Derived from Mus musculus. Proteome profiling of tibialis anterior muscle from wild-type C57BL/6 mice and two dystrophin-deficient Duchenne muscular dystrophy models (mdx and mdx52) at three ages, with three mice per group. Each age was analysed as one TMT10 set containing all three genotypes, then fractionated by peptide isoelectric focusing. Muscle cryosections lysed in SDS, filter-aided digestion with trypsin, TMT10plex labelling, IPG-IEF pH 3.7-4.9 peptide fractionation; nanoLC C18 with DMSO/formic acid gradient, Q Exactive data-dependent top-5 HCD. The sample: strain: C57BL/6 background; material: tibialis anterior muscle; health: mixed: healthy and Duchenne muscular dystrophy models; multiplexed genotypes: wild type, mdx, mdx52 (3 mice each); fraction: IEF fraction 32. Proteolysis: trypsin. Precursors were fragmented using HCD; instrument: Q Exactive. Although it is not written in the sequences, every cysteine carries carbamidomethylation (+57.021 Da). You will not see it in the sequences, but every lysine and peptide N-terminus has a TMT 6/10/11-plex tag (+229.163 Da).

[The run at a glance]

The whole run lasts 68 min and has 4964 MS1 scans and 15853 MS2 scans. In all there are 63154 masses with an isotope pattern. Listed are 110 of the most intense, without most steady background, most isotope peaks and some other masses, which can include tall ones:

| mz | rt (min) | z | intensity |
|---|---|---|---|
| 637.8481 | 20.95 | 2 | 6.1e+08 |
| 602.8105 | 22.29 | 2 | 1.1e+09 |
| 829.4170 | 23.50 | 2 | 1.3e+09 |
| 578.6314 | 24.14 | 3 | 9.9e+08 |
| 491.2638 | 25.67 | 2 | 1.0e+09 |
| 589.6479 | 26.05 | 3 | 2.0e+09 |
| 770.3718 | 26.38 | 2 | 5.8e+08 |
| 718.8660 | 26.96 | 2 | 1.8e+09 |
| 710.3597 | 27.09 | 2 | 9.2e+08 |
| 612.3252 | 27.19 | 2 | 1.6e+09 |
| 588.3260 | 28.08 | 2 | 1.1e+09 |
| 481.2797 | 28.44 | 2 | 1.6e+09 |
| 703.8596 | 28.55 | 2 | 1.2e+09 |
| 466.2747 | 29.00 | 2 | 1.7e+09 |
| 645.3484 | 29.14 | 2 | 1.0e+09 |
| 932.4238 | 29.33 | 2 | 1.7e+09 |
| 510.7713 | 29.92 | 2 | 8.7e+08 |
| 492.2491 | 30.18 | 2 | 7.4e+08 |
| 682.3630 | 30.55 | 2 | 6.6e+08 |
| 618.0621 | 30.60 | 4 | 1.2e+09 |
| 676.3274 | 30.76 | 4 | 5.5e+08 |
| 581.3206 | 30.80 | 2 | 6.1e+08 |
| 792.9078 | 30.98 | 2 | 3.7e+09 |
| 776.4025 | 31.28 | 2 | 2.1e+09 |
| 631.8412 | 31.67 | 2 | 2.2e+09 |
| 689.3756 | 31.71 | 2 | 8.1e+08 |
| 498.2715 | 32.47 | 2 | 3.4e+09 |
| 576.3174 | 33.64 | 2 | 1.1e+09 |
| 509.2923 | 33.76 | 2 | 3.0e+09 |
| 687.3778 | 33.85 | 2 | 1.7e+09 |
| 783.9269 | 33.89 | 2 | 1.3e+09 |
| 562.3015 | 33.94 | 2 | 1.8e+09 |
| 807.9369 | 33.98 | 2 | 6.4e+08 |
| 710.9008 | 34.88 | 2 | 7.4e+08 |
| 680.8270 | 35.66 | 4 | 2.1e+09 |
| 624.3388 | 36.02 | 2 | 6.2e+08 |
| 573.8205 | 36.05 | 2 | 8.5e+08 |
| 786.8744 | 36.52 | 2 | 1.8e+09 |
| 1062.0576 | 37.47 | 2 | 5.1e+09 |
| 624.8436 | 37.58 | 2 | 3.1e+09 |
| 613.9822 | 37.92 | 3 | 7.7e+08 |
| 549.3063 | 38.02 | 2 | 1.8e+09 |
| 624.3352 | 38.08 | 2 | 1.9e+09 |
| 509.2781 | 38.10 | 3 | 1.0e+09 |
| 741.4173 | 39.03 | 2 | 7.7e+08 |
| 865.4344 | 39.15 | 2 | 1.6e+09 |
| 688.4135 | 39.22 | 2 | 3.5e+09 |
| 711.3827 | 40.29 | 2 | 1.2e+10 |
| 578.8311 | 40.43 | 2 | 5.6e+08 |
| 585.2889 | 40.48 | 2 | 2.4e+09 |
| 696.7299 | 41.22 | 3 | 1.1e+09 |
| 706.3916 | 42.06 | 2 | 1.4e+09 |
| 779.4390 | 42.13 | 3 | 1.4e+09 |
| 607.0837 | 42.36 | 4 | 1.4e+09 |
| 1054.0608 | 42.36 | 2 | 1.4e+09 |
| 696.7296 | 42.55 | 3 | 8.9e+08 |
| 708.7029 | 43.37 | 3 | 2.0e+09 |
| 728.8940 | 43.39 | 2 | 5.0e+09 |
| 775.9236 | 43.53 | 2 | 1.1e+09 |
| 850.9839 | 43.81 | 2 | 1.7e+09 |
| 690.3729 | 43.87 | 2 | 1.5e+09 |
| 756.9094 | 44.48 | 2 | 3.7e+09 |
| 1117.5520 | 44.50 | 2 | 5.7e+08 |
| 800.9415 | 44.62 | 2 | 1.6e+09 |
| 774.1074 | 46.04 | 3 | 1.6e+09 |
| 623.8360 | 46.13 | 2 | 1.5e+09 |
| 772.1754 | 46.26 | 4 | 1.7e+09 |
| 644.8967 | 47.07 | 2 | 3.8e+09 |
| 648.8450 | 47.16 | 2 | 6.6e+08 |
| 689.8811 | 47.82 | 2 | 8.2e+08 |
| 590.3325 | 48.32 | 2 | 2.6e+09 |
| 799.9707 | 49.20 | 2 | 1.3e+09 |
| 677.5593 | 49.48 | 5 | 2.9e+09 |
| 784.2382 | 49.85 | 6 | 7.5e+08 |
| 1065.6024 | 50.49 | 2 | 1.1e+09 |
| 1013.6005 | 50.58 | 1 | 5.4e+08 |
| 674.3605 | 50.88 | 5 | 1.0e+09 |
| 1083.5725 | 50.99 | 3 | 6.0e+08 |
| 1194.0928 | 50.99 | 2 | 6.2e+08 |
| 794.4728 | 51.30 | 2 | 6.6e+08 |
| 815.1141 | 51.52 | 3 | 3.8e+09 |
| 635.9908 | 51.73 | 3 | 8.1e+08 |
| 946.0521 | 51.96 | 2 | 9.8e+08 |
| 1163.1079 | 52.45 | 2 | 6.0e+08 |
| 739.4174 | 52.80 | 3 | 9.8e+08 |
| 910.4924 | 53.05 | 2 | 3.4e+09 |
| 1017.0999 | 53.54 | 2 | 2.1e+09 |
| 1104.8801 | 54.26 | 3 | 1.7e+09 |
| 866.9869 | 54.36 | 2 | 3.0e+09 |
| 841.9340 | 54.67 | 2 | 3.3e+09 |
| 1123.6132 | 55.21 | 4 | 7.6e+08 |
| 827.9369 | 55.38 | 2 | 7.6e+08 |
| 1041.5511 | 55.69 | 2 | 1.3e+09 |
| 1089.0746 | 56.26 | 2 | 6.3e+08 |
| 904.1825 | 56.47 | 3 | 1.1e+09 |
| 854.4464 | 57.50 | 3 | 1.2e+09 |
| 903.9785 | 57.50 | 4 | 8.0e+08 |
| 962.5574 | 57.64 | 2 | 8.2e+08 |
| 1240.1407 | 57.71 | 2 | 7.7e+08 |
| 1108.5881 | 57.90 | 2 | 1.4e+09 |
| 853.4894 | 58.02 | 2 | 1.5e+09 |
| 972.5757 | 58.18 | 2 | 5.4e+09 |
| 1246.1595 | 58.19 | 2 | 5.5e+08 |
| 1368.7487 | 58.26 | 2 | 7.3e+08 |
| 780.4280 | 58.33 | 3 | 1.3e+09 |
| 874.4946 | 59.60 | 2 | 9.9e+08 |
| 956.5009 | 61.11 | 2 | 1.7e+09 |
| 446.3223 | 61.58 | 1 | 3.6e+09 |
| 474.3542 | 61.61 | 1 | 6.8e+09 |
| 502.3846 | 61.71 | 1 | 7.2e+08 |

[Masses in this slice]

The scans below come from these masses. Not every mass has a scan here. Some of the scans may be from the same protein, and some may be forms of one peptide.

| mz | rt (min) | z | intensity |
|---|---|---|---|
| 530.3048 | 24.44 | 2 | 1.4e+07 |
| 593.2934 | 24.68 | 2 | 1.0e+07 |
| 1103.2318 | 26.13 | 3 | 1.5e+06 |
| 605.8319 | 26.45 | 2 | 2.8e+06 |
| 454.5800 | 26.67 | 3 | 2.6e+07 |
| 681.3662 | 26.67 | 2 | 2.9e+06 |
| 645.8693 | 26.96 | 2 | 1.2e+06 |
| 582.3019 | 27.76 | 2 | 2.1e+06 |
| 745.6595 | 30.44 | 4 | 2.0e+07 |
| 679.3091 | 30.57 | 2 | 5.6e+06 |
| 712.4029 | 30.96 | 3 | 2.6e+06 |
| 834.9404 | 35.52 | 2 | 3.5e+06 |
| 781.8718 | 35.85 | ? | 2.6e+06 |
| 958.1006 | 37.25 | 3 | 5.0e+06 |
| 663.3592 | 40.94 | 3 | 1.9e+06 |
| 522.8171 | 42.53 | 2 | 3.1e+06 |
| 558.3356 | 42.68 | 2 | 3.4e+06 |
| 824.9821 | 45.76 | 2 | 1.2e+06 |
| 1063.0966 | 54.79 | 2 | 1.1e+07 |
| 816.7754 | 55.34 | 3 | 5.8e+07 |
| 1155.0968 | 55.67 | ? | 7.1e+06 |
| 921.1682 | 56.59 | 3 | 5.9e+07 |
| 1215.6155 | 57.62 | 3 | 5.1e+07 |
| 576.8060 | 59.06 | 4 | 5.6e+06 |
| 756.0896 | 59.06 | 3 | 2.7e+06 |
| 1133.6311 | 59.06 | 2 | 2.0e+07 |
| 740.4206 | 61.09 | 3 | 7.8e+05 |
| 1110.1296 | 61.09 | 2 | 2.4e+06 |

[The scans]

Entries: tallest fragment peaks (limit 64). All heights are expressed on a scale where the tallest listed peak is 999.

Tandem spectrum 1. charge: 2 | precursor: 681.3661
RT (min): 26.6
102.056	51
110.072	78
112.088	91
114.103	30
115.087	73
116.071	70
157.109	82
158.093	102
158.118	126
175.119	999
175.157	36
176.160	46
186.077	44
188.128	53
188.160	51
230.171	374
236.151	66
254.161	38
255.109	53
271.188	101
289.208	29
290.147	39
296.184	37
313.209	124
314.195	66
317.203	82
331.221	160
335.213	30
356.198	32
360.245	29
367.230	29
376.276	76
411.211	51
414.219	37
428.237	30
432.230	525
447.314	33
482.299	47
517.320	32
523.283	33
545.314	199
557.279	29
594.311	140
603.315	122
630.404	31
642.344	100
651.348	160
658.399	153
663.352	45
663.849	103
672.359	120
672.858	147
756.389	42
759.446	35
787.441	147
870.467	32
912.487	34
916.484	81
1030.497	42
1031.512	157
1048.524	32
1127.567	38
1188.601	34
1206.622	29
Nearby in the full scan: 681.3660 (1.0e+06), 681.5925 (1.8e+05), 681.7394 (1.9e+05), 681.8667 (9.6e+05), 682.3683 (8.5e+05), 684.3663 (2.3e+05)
Rank 1: SDLLEEDRR (confidence 99%)
From: Ras-related protein Rab-24 (Rab24, P35290)
Assigned peaks: immonium E (102.056), immonium R-NH3 (112.088), y(1)-H2O (157.109), y(1)-NH3 (158.093), y(1) (175.119), tag ion (230.171), a(1) (289.208), y(2)-H2O (313.209), y(2)-NH3 (314.195), b(1) (317.203), y(2) (331.221), b(2)-H2O (414.219), y(3)-H2O (428.237), b(2) (432.230), a(3) (517.320), b(3) (545.314), y(4)-H2O (557.279), b(8)(2+) (594.311), a(4) (630.404), b(4) (658.399), p-H2O(2+) (672.359), p-NH3(2+) (672.858), a(5) (759.446), b(5) (787.441), y(7)-H2O (912.487), b(6) (916.484), b(7) (1031.512)

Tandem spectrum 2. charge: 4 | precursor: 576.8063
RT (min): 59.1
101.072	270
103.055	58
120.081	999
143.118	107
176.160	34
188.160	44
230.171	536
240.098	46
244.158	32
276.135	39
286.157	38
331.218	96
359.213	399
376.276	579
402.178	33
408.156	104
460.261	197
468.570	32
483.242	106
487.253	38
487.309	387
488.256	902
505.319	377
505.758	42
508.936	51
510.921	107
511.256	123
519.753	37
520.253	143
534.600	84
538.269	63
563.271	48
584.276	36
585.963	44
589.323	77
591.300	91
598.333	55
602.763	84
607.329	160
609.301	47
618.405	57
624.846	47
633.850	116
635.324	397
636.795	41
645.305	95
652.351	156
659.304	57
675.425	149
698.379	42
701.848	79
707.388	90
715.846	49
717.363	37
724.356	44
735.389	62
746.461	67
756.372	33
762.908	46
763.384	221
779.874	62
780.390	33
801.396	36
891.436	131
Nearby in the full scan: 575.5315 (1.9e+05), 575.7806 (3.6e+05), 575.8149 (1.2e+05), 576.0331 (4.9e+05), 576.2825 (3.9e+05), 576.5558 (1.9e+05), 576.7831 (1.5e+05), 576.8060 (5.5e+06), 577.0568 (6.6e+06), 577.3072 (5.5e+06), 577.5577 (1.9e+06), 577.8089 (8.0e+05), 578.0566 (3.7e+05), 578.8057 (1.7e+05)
Rank 1: none found

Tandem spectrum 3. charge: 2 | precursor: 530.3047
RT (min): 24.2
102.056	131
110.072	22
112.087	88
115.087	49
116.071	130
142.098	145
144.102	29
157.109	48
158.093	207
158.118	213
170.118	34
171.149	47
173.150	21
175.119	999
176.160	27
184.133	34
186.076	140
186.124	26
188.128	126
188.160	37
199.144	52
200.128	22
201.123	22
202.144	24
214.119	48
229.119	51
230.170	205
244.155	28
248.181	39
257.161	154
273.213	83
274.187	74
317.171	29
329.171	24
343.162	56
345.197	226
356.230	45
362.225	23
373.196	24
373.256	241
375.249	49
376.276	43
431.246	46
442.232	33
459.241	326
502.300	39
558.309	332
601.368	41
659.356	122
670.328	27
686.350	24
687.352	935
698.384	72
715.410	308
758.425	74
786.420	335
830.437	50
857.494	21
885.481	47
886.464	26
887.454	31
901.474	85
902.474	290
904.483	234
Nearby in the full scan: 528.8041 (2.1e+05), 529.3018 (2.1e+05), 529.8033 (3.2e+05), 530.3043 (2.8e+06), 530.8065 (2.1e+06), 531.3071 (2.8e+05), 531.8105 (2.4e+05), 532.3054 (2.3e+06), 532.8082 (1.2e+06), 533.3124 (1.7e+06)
Rank 1: DNVEVVR (confidence 99%)
From: LIM and calponin homology domains 1 (Limch1, A0A571BG24)
Assigned peaks: immonium E (102.056), immonium R-NH3 (112.087), y(1)-H2O (157.109), y(1)-NH3 (158.093), int VV-CO (171.149), y(1) (175.119), int NV-CO (186.124), int VV (199.144), int VE-CO (201.123), int NV (214.119), int VE (229.119), tag ion (230.170), y(2)-NH3 (257.161), y(2) (274.187), int NVE (343.162), b(1) (345.197), y(3)-NH3 (356.230), y(3) (373.256), a(2) (431.246), int NVEV (442.232), b(2) (459.241), y(4) (502.300), b(3) (558.309), y(5) (601.368), a(4) (659.356), b(4)-NH3 (670.328), b(4) (687.352), y(6)-NH3 (698.384), y(6) (715.410), a(5) (758.425), b(5) (786.420), a(6) (857.494), b(6) (885.481)

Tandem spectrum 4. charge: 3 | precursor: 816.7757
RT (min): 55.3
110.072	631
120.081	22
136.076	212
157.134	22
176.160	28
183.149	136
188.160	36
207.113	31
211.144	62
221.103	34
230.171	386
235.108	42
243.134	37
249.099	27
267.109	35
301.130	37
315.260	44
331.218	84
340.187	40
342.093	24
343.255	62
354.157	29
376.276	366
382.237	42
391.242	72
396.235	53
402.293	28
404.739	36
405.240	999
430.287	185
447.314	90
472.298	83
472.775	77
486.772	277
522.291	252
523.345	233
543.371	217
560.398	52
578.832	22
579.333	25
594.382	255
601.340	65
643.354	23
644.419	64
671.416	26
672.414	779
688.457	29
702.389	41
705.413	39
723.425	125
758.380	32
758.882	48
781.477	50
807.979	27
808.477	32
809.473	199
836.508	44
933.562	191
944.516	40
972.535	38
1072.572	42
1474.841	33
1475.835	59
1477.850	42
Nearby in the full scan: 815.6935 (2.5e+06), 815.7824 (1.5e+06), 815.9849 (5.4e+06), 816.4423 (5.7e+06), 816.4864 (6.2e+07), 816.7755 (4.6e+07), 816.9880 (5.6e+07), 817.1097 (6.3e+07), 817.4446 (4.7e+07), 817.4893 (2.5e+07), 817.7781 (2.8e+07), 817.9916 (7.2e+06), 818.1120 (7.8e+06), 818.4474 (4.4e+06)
Rank 1: TVLEHYALEDDPLEAFK (confidence 99%)
From: Mitochondrial import inner membrane translocase subunit TIM50 (Timm50, Q9D880)
Assigned peaks: immonium H (110.072), immonium F (120.081), immonium Y (136.076), int PL-CO (183.149), int YA-CO (207.113), int PL (211.144), tag ion (230.171), int YA (235.108), int LE (243.134), int EH-H2O (249.099), int EH (267.109), int HY (301.130), b(1) (331.218), int PLE (340.187), y(1) (376.276), b(5)-H2O(2+) (396.235), a(2) (402.293), b(5)(2+) (405.240), b(2) (430.287), b(6)(2+) (486.772), b(7)(2+) (522.291), y(2) (523.345), b(3) (543.371), b(8)(2+) (578.832), b(8)(2+) iso1 (579.333), y(3) (594.382), b(9)(2+) (643.354), a(4) (644.419), b(4) (672.414), y(4)-H2O (705.413), y(4) (723.425), b(11)(2+) (758.380), b(11)(2+) iso1 (758.882), a(5) (781.477), b(5) (809.473), y(5) (836.508), y(6) (933.562), b(6) (972.535)

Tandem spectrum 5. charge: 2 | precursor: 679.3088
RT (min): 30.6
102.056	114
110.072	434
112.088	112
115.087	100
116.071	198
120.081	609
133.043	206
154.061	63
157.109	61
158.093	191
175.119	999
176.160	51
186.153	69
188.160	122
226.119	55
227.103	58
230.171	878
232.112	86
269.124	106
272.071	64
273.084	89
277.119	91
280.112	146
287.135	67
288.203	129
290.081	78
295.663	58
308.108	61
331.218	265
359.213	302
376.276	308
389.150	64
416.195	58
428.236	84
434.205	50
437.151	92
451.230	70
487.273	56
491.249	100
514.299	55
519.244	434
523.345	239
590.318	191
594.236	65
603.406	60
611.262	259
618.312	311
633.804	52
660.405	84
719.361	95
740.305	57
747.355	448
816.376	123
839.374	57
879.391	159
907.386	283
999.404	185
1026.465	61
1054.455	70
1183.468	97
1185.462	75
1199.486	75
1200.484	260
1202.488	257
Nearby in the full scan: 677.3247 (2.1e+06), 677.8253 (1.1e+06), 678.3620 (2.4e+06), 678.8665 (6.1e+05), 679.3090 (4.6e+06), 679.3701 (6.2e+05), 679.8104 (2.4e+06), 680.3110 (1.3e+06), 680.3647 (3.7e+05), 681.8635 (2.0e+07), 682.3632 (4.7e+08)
Rank 1: ECVECFER (confidence 99%)
From: Tetratricopeptide repeat protein 27 (Ttc27, Q8CD92)
Assigned peaks: immonium E (102.056), immonium R-NH3 (112.088), immonium F (120.081), immonium C(cam) (133.043), y(1)-H2O (157.109), y(1)-NH3 (158.093), y(1) (175.119), tag ion (230.171), int EC-H2O (272.071), int FE (277.119), int CF-CO (280.112), y(2)-NH3 (287.135), int EC (290.081), int CF (308.108), a(1) (331.218), b(1) (359.213), int CVE (389.150), y(3)-NH3 (434.205), int ECF (437.151), y(3) (451.230), a(2) (491.249), b(2) (519.244), a(3) (590.318), y(4)-NH3 (594.236), y(4) (611.262), b(3) (618.312), a(4) (719.361), y(5) (740.305), b(4) (747.355), y(6) (839.374), a(5) (879.391), b(5) (907.386), y(7) (999.404), a(6) (1026.465), b(6) (1054.455)

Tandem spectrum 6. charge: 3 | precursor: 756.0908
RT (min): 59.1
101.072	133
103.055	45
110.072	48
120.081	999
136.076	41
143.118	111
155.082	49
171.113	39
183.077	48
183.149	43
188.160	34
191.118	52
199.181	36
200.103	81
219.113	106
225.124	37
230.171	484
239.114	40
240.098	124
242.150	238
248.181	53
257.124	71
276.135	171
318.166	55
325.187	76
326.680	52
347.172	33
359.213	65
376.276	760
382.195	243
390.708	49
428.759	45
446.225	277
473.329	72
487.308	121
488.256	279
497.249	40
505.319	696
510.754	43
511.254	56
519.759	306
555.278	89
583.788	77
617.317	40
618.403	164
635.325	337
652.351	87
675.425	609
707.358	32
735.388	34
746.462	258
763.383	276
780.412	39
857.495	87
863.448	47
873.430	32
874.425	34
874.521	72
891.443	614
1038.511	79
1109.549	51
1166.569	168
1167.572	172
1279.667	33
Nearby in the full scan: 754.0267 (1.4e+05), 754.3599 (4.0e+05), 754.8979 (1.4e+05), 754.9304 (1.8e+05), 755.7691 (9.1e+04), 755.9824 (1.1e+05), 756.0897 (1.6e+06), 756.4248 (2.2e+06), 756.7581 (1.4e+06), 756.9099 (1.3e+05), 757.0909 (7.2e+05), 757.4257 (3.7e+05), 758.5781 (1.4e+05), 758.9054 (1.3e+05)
Rank 1: EEFQQFAGLLQAGIEK (confidence 99%)
From: Quinone oxidoreductase (Cryz, P47199)
Assigned peaks: immonium Q (101.072), immonium F (120.081), int GL-CO (143.118), int GL (171.113), int FA-CO (191.118), int QA (200.103), int FA (219.113), tag ion (230.171), int LQ (242.150), int QQ (257.124), int FQ (276.135), int QFA (347.172), b(1) (359.213), y(1) (376.276), y(6)-H2O(2+) (428.759), y(2)-H2O (487.308), b(2) (488.256), y(2) (505.319), b(3)-H2O (617.317), y(3) (618.403), b(3) (635.325), y(4) (675.425), a(4) (735.388), y(5) (746.462), b(4) (763.383), y(6)-NH3 (857.495), a(5) (863.448), b(5)-H2O (873.430), y(6) (874.521), b(5) (891.443), b(6) (1038.511), b(7) (1109.549), b(8) (1166.569), b(8) iso1 (1167.572)

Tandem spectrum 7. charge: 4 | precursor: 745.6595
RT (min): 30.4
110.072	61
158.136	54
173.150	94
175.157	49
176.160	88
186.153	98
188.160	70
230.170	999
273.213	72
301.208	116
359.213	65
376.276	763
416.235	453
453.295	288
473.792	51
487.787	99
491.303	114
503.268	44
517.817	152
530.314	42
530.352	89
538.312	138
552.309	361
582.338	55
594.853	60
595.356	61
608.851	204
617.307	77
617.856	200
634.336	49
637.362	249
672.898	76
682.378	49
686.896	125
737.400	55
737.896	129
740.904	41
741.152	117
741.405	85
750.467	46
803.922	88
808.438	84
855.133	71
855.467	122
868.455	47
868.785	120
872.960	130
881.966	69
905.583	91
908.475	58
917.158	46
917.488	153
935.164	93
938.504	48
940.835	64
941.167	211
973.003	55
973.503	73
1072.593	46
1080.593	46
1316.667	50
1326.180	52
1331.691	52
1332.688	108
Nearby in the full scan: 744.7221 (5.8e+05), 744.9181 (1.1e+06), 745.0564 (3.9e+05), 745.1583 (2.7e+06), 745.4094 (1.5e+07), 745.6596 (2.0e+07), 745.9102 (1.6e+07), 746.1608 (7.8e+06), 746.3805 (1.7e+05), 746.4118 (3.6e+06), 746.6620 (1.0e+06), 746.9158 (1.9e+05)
Rank 1: AN[Deamidated]SNKELGVDQEAEEGKDK isolated at M+1 (confidence 90%)
From: Calpain-3 (Capn3, Q64691)
Assigned peaks: tag ion (230.170), a(1) (273.213), b(1) (301.208), y(1) (376.276), b(2) (416.235), y(4)(2+) (453.295), b(5)(2+) (487.787), y(2) (491.303), b(3) (503.268), y(5)(2+) (517.817), int GKD (530.314), b(6)(2+) (552.309), y(6)(2+) (582.338), b(7)(2+) (608.851), b(4) (617.307), y(7)(2+) (617.856), b(8)(2+) (637.362), y(8)(2+) (682.378), b(9)(2+) (686.896), y(9)-H2O(2+) (737.400), y(9)-NH3(2+) (737.896), p-H2O(4+) (740.904), p-NH3(4+) (741.152), p-NH3(4+) iso1 (741.405), y(10)(2+) (803.922), b(11)(2+) (808.438), y(17)(3+) (855.133), y(17)(3+) iso1 (855.467), b(18)(3+) (868.455), b(18)(3+) iso1 (868.785), b(12)(2+) (872.960), y(12)(2+) (881.966), y(4) (905.583), b(13)(2+) (908.475), y(13)(2+) (938.504), b(14)(2+) (973.003), b(14)(2+) iso1 (973.503)

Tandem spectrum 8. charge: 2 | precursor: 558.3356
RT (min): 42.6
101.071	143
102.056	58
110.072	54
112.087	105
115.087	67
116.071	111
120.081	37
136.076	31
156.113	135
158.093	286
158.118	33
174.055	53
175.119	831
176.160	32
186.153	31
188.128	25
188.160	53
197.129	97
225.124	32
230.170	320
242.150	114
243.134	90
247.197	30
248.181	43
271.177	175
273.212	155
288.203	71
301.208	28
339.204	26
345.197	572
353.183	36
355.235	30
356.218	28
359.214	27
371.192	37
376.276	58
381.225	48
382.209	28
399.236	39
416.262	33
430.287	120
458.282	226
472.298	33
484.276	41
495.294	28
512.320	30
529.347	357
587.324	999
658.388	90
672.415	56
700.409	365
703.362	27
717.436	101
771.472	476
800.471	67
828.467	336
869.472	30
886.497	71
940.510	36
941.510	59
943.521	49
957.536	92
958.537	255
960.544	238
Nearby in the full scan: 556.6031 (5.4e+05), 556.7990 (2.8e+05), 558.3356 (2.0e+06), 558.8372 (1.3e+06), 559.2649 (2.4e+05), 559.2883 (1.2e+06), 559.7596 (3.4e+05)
Rank 1: DIELQIR (confidence 99%)
From: Dynamin-1-like protein (Dnm1l, Q8K1M6)
Assigned peaks: immonium Q (101.071), immonium E (102.056), immonium R-NH3 (112.087), y(1)-NH3 (158.093), y(1) (175.119), int IE-H2O (225.124), tag ion (230.170), int LQ (242.150), int IE (243.134), y(2)-NH3 (271.177), y(2) (288.203), b(1) (345.197), int ELQ-H2O (353.183), int LQI (355.235), int IEL (356.218), int ELQ (371.192), y(3)-NH3 (399.236), y(3) (416.262), a(2) (430.287), b(2) (458.282), int IELQ (484.276), y(4)-NH3 (512.320), y(4) (529.347), b(3) (587.324), y(5) (658.388), a(4) (672.415), b(4) (700.409), y(6) (771.472), a(5) (800.471), b(5) (828.467)

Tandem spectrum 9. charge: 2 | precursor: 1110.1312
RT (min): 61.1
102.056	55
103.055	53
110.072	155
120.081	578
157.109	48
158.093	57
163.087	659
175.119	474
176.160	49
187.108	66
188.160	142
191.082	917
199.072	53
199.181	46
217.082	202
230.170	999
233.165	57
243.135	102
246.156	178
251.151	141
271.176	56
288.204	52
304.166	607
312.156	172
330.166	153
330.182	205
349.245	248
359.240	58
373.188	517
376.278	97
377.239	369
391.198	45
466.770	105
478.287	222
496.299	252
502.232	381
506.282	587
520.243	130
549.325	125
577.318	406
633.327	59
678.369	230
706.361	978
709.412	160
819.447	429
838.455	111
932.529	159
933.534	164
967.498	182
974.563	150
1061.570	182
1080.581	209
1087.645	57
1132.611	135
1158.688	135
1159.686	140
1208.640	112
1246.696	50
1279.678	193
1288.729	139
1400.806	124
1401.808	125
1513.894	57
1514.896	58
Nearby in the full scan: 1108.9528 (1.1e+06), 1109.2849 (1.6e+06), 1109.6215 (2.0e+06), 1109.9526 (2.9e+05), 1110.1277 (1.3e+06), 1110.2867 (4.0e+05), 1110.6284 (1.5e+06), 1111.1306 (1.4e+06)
Rank 1: FEAEILEAISSNSVVIIR (confidence 99%)
From: ATP-dependent RNA helicase A (Dhx9, O70133)
Assigned peaks: immonium E (102.056), immonium F (120.081), y(1)-H2O (157.109), y(1)-NH3 (158.093), y(1) (175.119), tag ion (230.170), y(2)-NH3 (271.176), y(2) (288.204), a(1) (349.245), b(1) (377.239), a(2) (478.287), b(2) (506.282), a(3) (549.325), b(3) (577.318), a(4) (678.369), b(4) (706.361), b(5) (819.447), b(6) (932.529), b(6) iso1 (933.534), y(9) (974.563), b(7) (1061.570), y(10) (1087.645), b(8) (1132.611), y(11) (1158.688), y(11) iso1 (1159.686), y(13) (1400.806), y(13) iso1 (1401.808), y(14) (1513.894), y(14) iso1 (1514.896)

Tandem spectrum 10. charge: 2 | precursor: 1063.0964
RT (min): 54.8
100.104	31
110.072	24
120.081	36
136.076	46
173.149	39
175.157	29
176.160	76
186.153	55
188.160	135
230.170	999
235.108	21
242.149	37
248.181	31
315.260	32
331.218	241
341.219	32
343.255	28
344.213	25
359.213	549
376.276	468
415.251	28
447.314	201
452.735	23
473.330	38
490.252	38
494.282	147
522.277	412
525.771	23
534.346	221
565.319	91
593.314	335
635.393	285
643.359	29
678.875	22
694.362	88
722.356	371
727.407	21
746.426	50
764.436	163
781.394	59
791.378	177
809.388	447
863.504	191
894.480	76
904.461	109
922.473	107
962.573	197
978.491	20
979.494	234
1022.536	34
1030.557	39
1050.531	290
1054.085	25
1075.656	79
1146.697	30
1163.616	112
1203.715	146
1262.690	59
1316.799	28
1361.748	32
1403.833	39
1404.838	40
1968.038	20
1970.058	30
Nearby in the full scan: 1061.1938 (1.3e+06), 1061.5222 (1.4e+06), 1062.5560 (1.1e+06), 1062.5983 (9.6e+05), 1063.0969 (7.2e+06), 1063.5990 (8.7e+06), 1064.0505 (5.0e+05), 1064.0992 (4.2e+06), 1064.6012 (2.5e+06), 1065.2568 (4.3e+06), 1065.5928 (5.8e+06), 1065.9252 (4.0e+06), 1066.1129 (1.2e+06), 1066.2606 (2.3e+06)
Rank 1: EYAESIGAIVVETSAK (confidence 99%)
From: Ras-related protein Rab-31 (Rab31, Q921E2)
Assigned peaks: immonium Y (136.076), tag ion (230.170), int YA (235.108), int IGA (242.149), a(1) (331.218), int GAIV (341.219), b(1) (359.213), y(1) (376.276), y(2) (447.314), a(2) (494.282), b(2) (522.277), y(3) (534.346), a(3) (565.319), b(3) (593.314), y(4) (635.393), a(4) (694.362), b(4) (722.356), y(5)-H2O (746.426), y(5) (764.436), a(5) (781.394), b(5)-H2O (791.378), b(5) (809.388), y(6) (863.504), a(6) (894.480), b(6)-H2O (904.461), b(6) (922.473), y(7) (962.573), b(7) (979.494), a(8) (1022.536), b(8) (1050.531), p-H2O(2+) (1054.085), y(8) (1075.656), y(9) (1146.697), b(9) (1163.616), y(10) (1203.715), b(10) (1262.690), y(11) (1316.799), b(11) (1361.748), y(12) (1403.833), y(12) iso1 (1404.838)

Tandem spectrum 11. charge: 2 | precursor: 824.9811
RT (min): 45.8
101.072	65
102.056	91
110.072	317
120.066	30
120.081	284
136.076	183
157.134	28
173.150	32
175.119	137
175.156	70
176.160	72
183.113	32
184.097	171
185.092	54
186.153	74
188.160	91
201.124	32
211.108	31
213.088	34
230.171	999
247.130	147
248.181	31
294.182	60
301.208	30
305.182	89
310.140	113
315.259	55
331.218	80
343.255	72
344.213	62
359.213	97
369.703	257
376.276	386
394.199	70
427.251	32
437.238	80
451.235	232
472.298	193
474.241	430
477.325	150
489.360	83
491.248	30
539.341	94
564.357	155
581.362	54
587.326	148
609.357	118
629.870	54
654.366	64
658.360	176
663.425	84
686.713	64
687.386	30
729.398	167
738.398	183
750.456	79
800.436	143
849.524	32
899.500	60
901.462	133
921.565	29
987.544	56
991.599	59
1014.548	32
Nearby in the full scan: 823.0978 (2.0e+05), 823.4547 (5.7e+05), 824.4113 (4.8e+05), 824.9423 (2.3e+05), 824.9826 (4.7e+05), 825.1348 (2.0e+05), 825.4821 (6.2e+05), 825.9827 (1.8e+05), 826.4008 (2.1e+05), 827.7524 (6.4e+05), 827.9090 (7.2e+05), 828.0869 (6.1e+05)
Rank 1: EDLAAAVSVSTK (confidence 99%)
From: Tight junction protein 2 (Tjp2, Q9Z0U1)
Assigned peaks: immonium E (102.056), tag ion (230.171), a(1) (331.218), b(1) (359.213), y(1) (376.276), b(2) (474.241), y(2) (477.325), y(3) (564.357), b(3) (587.326), b(4) (658.360), y(4) (663.425), b(5) (729.398), y(5) (750.456), b(6) (800.436), y(6) (849.524), b(7) (899.500), y(8) (991.599)

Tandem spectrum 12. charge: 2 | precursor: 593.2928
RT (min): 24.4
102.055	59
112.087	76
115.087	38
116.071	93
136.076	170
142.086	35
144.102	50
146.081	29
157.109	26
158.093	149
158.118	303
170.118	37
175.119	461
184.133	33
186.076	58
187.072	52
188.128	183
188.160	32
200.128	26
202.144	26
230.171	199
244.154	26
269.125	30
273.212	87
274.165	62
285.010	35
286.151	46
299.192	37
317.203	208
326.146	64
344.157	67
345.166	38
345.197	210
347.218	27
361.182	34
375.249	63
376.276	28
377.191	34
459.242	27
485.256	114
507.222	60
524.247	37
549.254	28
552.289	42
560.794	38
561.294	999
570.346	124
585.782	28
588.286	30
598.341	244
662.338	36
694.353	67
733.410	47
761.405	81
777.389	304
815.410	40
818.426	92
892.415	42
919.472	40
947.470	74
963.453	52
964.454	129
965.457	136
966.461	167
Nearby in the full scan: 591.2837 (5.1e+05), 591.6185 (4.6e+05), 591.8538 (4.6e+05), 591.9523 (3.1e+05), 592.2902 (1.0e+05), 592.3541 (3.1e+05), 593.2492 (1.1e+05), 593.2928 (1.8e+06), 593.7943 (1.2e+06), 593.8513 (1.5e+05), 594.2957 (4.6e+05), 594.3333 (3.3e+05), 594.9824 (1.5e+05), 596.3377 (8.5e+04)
Rank 1: N[Deamidated]M[Oxidation]GLYGER (confidence 99%)
From: Aspartate aminotransferase, mitochondrial (Got2, P05202)
Assigned peaks: immonium E (102.055), immonium R-NH3 (112.087), immonium Y (136.076), y(1)-H2O (157.109), y(1)-NH3 (158.093), y(1) (175.119), tag ion (230.171), y(2)-H2O (286.151), a(1) (317.203), y(3)-NH3 (344.157), b(1) (345.197), y(3) (361.182), b(3)-CH4SO (485.256), y(4)-NH3 (507.222), y(4) (524.247), b(3) (549.254), p-CH4SO(2+) (561.294), b(4)-CH4SO (598.341), b(4) (662.338), y(6) (694.353), b(5)-CH4SO (761.405), y(7)-CH4SO (777.389), b(6)-CH4SO (818.426), b(7)-CH4SO (947.470)

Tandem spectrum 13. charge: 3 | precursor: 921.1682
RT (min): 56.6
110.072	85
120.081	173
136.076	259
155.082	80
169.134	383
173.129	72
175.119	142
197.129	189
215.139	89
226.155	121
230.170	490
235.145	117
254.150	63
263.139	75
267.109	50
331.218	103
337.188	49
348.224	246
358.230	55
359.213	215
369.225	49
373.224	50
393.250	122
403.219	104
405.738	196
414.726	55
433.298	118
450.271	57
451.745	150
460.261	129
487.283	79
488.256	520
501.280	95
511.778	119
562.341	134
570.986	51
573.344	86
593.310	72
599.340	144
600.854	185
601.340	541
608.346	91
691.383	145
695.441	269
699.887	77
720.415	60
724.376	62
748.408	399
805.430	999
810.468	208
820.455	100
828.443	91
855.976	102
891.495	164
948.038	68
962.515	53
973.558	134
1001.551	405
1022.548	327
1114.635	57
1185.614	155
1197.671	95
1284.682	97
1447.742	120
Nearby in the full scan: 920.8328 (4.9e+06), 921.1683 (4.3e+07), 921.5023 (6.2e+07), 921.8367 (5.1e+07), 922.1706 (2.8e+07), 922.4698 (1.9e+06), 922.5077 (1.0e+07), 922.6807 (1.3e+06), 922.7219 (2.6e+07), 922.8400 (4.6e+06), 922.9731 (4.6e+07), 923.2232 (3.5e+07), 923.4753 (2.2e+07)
Rank 1: EEIFGPVLTVYVYPDDKYR (confidence 99%)
From: Delta-1-pyrroline-5-carboxylate dehydrogenase, mitochondrial (Aldh4a1, Q8CHT0)
Assigned peaks: immonium F (120.081), immonium Y (136.076), int GP (155.082), int PV-CO (169.134), y(1) (175.119), int PV (197.129), int LT (215.139), tag ion (230.170), int VY-CO (235.145), int GPV (254.150), int VY (263.139), a(1) (331.218), y(3)(2+) (348.224), b(1) (359.213), y(4)(2+) (405.738), a(2) (460.261), b(2) (488.256), y(6)(2+) (511.778), a(3) (573.344), y(7)(2+) (593.310), b(3) (601.340), y(3) (695.441), a(4) (720.415), y(9)(2+) (724.376), b(4) (748.408), b(5) (805.430), y(4) (810.468), a(7) (973.558), b(7) (1001.551), y(6) (1022.548), b(8) (1114.635), y(7) (1185.614), b(9)-H2O (1197.671), y(8) (1284.682), y(9) (1447.742)

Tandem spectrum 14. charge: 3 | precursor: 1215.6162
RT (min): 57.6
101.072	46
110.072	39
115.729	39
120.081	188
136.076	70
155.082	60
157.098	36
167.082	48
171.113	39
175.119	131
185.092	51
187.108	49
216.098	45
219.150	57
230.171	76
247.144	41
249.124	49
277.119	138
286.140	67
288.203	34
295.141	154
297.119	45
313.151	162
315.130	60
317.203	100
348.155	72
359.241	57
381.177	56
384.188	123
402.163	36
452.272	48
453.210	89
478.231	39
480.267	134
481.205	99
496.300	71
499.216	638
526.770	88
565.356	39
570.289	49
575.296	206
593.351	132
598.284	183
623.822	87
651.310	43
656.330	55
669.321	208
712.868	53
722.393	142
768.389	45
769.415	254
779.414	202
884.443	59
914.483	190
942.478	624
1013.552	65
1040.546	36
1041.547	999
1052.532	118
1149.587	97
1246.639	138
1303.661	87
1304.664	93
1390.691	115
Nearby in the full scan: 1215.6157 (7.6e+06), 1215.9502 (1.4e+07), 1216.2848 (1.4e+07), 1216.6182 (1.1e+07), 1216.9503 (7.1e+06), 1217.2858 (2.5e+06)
Rank 1: SYIEGYVPSQADVAVFEAVSGPPPADLCHALR (confidence 99%)
From: Elongation factor 1-beta (Eef1b, O70251)
Assigned peaks: immonium Q (101.072), immonium H (110.072), immonium F (120.081), immonium Y (136.076), int GP (155.082), int PS-CO (157.098), int PS-H2O (167.082), int VA (171.113), y(1) (175.119), int PS (185.092), int VS (187.108), int SQ (216.098), int VF-CO (219.150), tag ion (230.171), int VF (247.144), int FE-CO (249.124), int FE (277.119), int ADV (286.140), y(2) (288.203), int PSQ-H2O (295.141), int PSQ (313.151), int QAD (315.130), b(1) (317.203), int FEA (348.155), y(3) (359.241), int PPAD (381.177), int PSQA (384.188), int SQAD (402.163), a(2) (452.272), int PPPAD (478.231), b(2) (480.267), y(4) (496.300), int PSQAD (499.216), y(9)(2+) (526.770), a(3) (565.356), y(10)(2+) (575.296), b(3) (593.351), int PSQADV (598.284), y(11)(2+) (623.822), y(5) (656.330), b(4) (722.393), y(6) (769.415), b(5) (779.414), y(7) (884.443), a(6) (914.483), b(6) (942.478), a(7) (1013.552), b(7) (1041.547), y(9) (1052.532), y(10) (1149.587), y(11) (1246.639), y(12) (1303.661), y(12) iso1 (1304.664), y(13) (1390.691)

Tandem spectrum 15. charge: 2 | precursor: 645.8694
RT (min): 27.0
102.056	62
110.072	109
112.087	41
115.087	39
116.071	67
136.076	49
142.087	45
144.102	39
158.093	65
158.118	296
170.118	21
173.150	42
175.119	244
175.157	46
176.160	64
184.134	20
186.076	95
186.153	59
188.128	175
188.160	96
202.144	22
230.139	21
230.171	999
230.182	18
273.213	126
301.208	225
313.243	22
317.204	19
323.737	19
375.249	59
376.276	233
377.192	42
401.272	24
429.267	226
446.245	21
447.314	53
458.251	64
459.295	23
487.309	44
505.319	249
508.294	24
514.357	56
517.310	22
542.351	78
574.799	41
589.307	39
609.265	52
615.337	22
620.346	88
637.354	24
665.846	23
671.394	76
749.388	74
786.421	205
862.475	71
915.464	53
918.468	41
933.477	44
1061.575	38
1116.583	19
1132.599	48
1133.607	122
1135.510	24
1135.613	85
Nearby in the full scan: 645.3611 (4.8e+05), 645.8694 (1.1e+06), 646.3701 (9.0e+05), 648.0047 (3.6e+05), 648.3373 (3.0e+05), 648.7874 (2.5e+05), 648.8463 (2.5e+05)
Rank 1: AQLEN[Deamidated]EK (confidence 99%)
From: Radixin (Rdx, P26043) (or a close relative)
Assigned peaks: immonium E (102.056), tag ion (230.171), a(1) (273.213), b(1) (301.208), y(1) (376.276), a(2) (401.272), b(2) (429.267), y(2)-H2O (487.309), y(2) (505.319), a(3) (514.357), b(3) (542.351), y(3) (620.346), p-NH3(2+) (637.354), b(4) (671.394), y(4) (749.388), b(5) (786.421), y(5) (862.475), b(6) (915.464)

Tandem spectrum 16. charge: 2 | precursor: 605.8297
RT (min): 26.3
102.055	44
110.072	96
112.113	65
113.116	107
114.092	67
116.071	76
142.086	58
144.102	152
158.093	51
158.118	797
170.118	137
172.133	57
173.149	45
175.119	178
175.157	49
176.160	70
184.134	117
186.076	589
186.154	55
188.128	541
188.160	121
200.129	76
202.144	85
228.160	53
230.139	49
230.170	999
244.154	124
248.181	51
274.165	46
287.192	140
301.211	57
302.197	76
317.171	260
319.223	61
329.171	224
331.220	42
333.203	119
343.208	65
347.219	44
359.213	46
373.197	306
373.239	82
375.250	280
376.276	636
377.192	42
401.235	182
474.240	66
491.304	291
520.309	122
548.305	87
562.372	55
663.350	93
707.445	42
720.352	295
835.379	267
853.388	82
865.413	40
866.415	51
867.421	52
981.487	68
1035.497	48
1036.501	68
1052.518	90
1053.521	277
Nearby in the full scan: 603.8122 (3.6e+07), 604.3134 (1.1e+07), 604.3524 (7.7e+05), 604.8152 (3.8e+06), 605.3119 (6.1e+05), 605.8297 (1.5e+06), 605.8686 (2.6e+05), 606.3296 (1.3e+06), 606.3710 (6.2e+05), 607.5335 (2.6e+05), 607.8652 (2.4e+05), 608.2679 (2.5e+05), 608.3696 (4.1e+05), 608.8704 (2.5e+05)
Rank 1: GNFGDDK (confidence 98%)
From: WD repeat domain 36 (Wdr36, Q3TAQ9)
Assigned peaks: tag ion (230.170), b(1) (287.192), a(2) (373.239), y(1) (376.276), b(2) (401.235), y(2) (491.304), a(3) (520.309), b(3) (548.305), y(4) (663.350), b(5) (720.352), b(6) (835.379)

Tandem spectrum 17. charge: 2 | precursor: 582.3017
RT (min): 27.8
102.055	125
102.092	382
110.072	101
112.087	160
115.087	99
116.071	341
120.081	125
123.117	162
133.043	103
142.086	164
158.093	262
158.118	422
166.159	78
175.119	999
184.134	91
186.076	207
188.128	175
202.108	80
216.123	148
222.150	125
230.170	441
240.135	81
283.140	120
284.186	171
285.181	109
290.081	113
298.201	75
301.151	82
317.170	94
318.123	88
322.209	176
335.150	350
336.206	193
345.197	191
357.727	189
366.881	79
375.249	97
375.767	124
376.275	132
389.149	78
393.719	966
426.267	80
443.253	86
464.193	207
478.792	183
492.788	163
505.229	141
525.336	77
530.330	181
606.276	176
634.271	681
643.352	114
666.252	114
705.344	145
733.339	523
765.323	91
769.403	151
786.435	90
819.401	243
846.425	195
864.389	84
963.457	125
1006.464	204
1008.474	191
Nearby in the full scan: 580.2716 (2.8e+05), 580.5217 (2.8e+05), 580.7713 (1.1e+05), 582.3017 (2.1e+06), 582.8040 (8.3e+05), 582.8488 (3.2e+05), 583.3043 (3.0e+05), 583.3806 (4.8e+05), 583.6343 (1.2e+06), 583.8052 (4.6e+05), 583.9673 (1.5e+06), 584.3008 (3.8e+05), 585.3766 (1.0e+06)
Rank 1: DCEVIE[Methyl]R (confidence 90%)
From: Dynamin-1-like protein (Dnm1l, Q8K1M6)
Assigned peaks: immonium E (102.055), immonium R-NH3 (112.087), immonium C(cam) (133.043), y(1)-NH3 (158.093), y(1) (175.119), tag ion (230.170), y(2)-NH3 (301.151), b(1) (345.197), int CEV (389.149), b(2) (505.229), y(4) (530.330), a(3) (606.276), b(3) (634.271), a(4) (705.344), b(4) (733.339), y(6) (819.401), b(5) (846.425)

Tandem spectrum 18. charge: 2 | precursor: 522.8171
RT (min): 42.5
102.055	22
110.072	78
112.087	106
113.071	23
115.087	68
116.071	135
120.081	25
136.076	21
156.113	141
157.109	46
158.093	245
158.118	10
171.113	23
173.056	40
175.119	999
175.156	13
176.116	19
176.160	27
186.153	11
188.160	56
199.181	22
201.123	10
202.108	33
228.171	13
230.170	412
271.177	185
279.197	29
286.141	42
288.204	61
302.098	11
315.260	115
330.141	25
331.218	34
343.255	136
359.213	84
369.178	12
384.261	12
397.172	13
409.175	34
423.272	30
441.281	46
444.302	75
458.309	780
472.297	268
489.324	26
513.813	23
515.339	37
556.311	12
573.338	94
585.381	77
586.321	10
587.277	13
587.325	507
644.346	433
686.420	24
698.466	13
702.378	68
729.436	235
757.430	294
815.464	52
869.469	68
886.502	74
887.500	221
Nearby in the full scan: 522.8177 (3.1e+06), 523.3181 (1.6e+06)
Rank 1: EEVGLLR (confidence 98%)
From: Serine-protein kinase ATM (Atm, Q62388) (or a close relative)
Assigned peaks: immonium E (102.055), immonium R-NH3 (112.087), y(1)-H2O (157.109), y(1)-NH3 (158.093), int GL (171.113), y(1) (175.119), tag ion (230.170), y(2)-NH3 (271.177), int EVG (286.141), y(2) (288.204), a(1) (331.218), b(1) (359.213), y(3)-NH3 (384.261), y(4)-NH3 (441.281), y(4) (458.309), p-H2O(2+) (513.813), b(3) (587.325), b(4) (644.346), y(6) (686.420), a(5) (729.436), b(5) (757.430)

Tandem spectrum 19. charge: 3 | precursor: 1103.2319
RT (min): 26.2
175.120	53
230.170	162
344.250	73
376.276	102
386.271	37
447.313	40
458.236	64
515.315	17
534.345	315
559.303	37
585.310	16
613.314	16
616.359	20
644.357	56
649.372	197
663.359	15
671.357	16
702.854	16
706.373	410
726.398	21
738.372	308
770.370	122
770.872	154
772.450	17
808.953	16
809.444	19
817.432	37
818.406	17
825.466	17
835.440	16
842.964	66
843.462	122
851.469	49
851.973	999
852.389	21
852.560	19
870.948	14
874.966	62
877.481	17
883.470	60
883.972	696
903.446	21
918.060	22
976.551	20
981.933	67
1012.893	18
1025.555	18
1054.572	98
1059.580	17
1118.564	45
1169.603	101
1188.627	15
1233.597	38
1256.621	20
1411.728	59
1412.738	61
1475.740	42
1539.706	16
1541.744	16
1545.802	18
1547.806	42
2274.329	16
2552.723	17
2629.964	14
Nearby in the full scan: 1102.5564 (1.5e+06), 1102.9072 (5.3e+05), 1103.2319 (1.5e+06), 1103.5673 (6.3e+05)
Rank 1: no reliable match

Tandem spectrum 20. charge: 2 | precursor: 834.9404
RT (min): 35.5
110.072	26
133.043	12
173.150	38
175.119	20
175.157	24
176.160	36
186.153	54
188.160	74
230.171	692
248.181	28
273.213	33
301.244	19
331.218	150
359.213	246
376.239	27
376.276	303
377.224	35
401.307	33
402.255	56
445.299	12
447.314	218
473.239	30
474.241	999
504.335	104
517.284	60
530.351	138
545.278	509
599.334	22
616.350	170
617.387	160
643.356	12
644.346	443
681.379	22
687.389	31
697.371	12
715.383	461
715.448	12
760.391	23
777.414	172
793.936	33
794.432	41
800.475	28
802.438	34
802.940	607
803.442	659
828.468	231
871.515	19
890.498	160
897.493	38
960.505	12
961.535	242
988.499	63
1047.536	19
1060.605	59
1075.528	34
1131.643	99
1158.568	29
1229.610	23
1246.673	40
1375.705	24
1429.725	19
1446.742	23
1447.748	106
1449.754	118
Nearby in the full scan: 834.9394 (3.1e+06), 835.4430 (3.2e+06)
Rank 1: EDAVALCSM[Oxidation]AK (confidence 99%)
From: Isobutyryl-CoA dehydrogenase, mitochondrial (Acad8, Q9D7B6)
Assigned peaks: immonium C(cam) (133.043), tag ion (230.171), a(1) (331.218), b(1) (359.213), y(1) (376.276), y(2) (447.314), b(2) (474.241), a(3) (517.284), y(3)-CH4SO (530.351), b(3) (545.278), a(4) (616.350), y(4)-CH4SO (617.387), b(4) (644.346), y(4) (681.379), a(5) (687.389), b(5)-H2O (697.371), b(5) (715.383), y(5)-CH4SO (777.414), a(6) (800.475), p-CH4SO(2+) (802.940), p-CH4SO(2+) iso1 (803.442), b(6) (828.468), y(6)-CH4SO (890.498), a(7) (960.505), y(7)-CH4SO (961.535), b(7) (988.499), a(8) (1047.536), y(8)-CH4SO (1060.605), b(8) (1075.528), y(9)-CH4SO (1131.643), b(9)-CH4SO (1158.568), b(10)-CH4SO (1229.610), y(10)-CH4SO (1246.673)

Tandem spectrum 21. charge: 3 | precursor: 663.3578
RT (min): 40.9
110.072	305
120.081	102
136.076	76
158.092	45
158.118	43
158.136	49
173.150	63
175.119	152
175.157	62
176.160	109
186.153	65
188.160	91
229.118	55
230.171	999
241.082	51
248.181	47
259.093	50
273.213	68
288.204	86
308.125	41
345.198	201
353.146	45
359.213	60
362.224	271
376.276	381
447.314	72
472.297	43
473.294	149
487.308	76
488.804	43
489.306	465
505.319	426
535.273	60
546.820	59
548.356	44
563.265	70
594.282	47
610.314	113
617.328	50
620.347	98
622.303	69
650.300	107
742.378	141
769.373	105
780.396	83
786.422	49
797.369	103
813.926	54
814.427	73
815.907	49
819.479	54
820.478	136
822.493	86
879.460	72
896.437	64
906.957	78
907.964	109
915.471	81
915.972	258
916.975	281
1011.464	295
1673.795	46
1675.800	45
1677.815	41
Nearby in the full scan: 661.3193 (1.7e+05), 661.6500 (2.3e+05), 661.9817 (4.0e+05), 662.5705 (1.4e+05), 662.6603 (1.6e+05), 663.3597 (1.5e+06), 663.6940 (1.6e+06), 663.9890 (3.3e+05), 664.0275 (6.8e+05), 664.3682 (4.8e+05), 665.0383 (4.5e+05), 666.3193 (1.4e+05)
Rank 1: DW[Dioxidation]SFVDKDEK (confidence 90%)
From: Calpain-3 (Capn3, Q64691)
Assigned peaks: immonium F (120.081), tag ion (230.171), b(1) (345.198), y(1) (376.276), y(2)-H2O (487.308), y(4)(2+) (489.306), y(2) (505.319), a(2) (535.273), y(5)(2+) (546.820), b(2) (563.265), y(3) (620.347), a(3) (622.303), b(3) (650.300), b(8)(2+) (742.378), a(4) (769.373), b(4) (797.369), y(9)-NH3(2+) (813.926), y(9)-NH3(2+) iso1 (814.427), b(5) (896.437), b(6) (1011.464)

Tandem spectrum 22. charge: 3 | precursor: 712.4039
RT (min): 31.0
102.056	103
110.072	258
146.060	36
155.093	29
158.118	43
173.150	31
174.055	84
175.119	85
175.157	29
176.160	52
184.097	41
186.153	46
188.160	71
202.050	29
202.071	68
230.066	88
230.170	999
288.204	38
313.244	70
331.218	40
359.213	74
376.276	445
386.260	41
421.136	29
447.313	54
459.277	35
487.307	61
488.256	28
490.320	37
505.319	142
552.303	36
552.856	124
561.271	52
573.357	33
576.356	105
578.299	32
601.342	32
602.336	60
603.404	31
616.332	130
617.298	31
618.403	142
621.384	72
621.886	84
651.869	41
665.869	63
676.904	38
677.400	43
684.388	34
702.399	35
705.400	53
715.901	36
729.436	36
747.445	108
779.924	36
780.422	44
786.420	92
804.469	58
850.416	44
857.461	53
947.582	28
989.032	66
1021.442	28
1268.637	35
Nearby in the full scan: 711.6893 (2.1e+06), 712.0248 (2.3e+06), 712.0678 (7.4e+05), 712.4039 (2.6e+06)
Rank 1: EEEEKQVVEAEK isolated at M+1 (confidence 99%)
From: SEC23-interacting protein (Sec23ip, G3X928)
Assigned peaks: immonium E (102.056), tag ion (230.170), a(1) (331.218), b(1) (359.213), y(1) (376.276), y(2)-H2O (487.307), b(2) (488.256), y(2) (505.319), b(5)(2+) (552.303), y(3) (576.356), b(6)(2+) (616.332), b(3) (617.298), b(7)(2+) (665.869), y(4) (705.400), b(9)(2+) (779.924), b(9)(2+) iso1 (780.422), y(5) (804.469)

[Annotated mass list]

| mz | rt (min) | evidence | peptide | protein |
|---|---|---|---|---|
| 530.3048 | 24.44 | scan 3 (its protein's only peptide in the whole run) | DNVEVVR | Limch1 (rests on one peptide) |
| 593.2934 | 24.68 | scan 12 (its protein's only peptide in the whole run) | N[Deamidated]M[Oxidation]GLYGER | Got2 (rests on one peptide) |
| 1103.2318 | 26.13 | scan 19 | unassigned | - |
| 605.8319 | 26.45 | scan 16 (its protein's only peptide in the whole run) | GNFGDDK | Wdr36 (rests on one peptide) |
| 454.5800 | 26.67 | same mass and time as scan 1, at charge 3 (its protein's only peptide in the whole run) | SDLLEEDRR | Rab24 (rests on one peptide) |
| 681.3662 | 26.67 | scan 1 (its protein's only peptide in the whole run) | SDLLEEDRR | Rab24 (rests on one peptide) |
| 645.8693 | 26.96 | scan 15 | AQLEN[Deamidated]EK | Rdx (or a close relative) |
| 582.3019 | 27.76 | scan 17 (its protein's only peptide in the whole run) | DCEVIE[Methyl]R | Dnm1l (rests on one peptide) |
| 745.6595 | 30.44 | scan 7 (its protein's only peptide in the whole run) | AN[Deamidated]SNKELGVDQEAEEGKDK isolated at M+1 | Capn3 (rests on one peptide) |
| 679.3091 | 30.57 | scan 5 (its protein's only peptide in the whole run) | ECVECFER | Ttc27 (rests on one peptide) |
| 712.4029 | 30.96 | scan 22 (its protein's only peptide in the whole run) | EEEEKQVVEAEK isolated at M+1 | Sec23ip (rests on one peptide) |
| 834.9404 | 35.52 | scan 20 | EDAVALCSM[Oxidation]AK | Acad8 |
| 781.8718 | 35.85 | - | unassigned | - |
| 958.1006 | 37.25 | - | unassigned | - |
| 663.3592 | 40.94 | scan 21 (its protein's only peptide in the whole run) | DW[Dioxidation]SFVDKDEK | Capn3 (rests on one peptide) |
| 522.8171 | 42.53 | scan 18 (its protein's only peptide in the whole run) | EEVGLLR | Atm (or a close relative) (rests on one peptide) |
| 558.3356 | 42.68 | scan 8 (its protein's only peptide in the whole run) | DIELQIR | Dnm1l (rests on one peptide) |
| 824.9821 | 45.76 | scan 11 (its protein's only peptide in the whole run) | EDLAAAVSVSTK | Tjp2 (rests on one peptide) |
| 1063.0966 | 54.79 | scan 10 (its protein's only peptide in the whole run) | EYAESIGAIVVETSAK | Rab31 (rests on one peptide) |
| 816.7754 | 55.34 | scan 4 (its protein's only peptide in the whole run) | TVLEHYALEDDPLEAFK | Timm50 (rests on one peptide) |
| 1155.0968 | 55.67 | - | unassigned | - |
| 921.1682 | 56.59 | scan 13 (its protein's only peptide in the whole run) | EEIFGPVLTVYVYPDDKYR | Aldh4a1 (rests on one peptide) |
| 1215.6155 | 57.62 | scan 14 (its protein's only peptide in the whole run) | SYIEGYVPSQADVAVFEAVSGPPPADLCHALR | Eef1b (rests on one peptide) |
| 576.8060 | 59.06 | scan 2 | unassigned | - |
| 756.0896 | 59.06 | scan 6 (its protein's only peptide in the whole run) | EEFQQFAGLLQAGIEK | Cryz (rests on one peptide) |
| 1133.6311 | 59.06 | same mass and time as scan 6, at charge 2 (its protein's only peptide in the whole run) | EEFQQFAGLLQAGIEK | Cryz (rests on one peptide) |
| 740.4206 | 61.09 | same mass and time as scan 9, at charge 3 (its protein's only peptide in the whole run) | FEAEILEAISSNSVVIIR | Dhx9 (rests on one peptide) |
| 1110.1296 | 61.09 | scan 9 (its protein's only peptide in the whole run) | FEAEILEAISSNSVVIIR | Dhx9 (rests on one peptide) |

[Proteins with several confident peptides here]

- Scans 7 and 21: 2 peptides of Calpain-3 (Capn3, Q64691). These scans cover residues 375-384 and 609-627 of its 821 residues.
- Scans 8 and 17: 2 peptides of Dynamin-1-like protein (Dnm1l, Q8K1M6). These scans cover residues 161-167 and 643-649 of its 736 residues.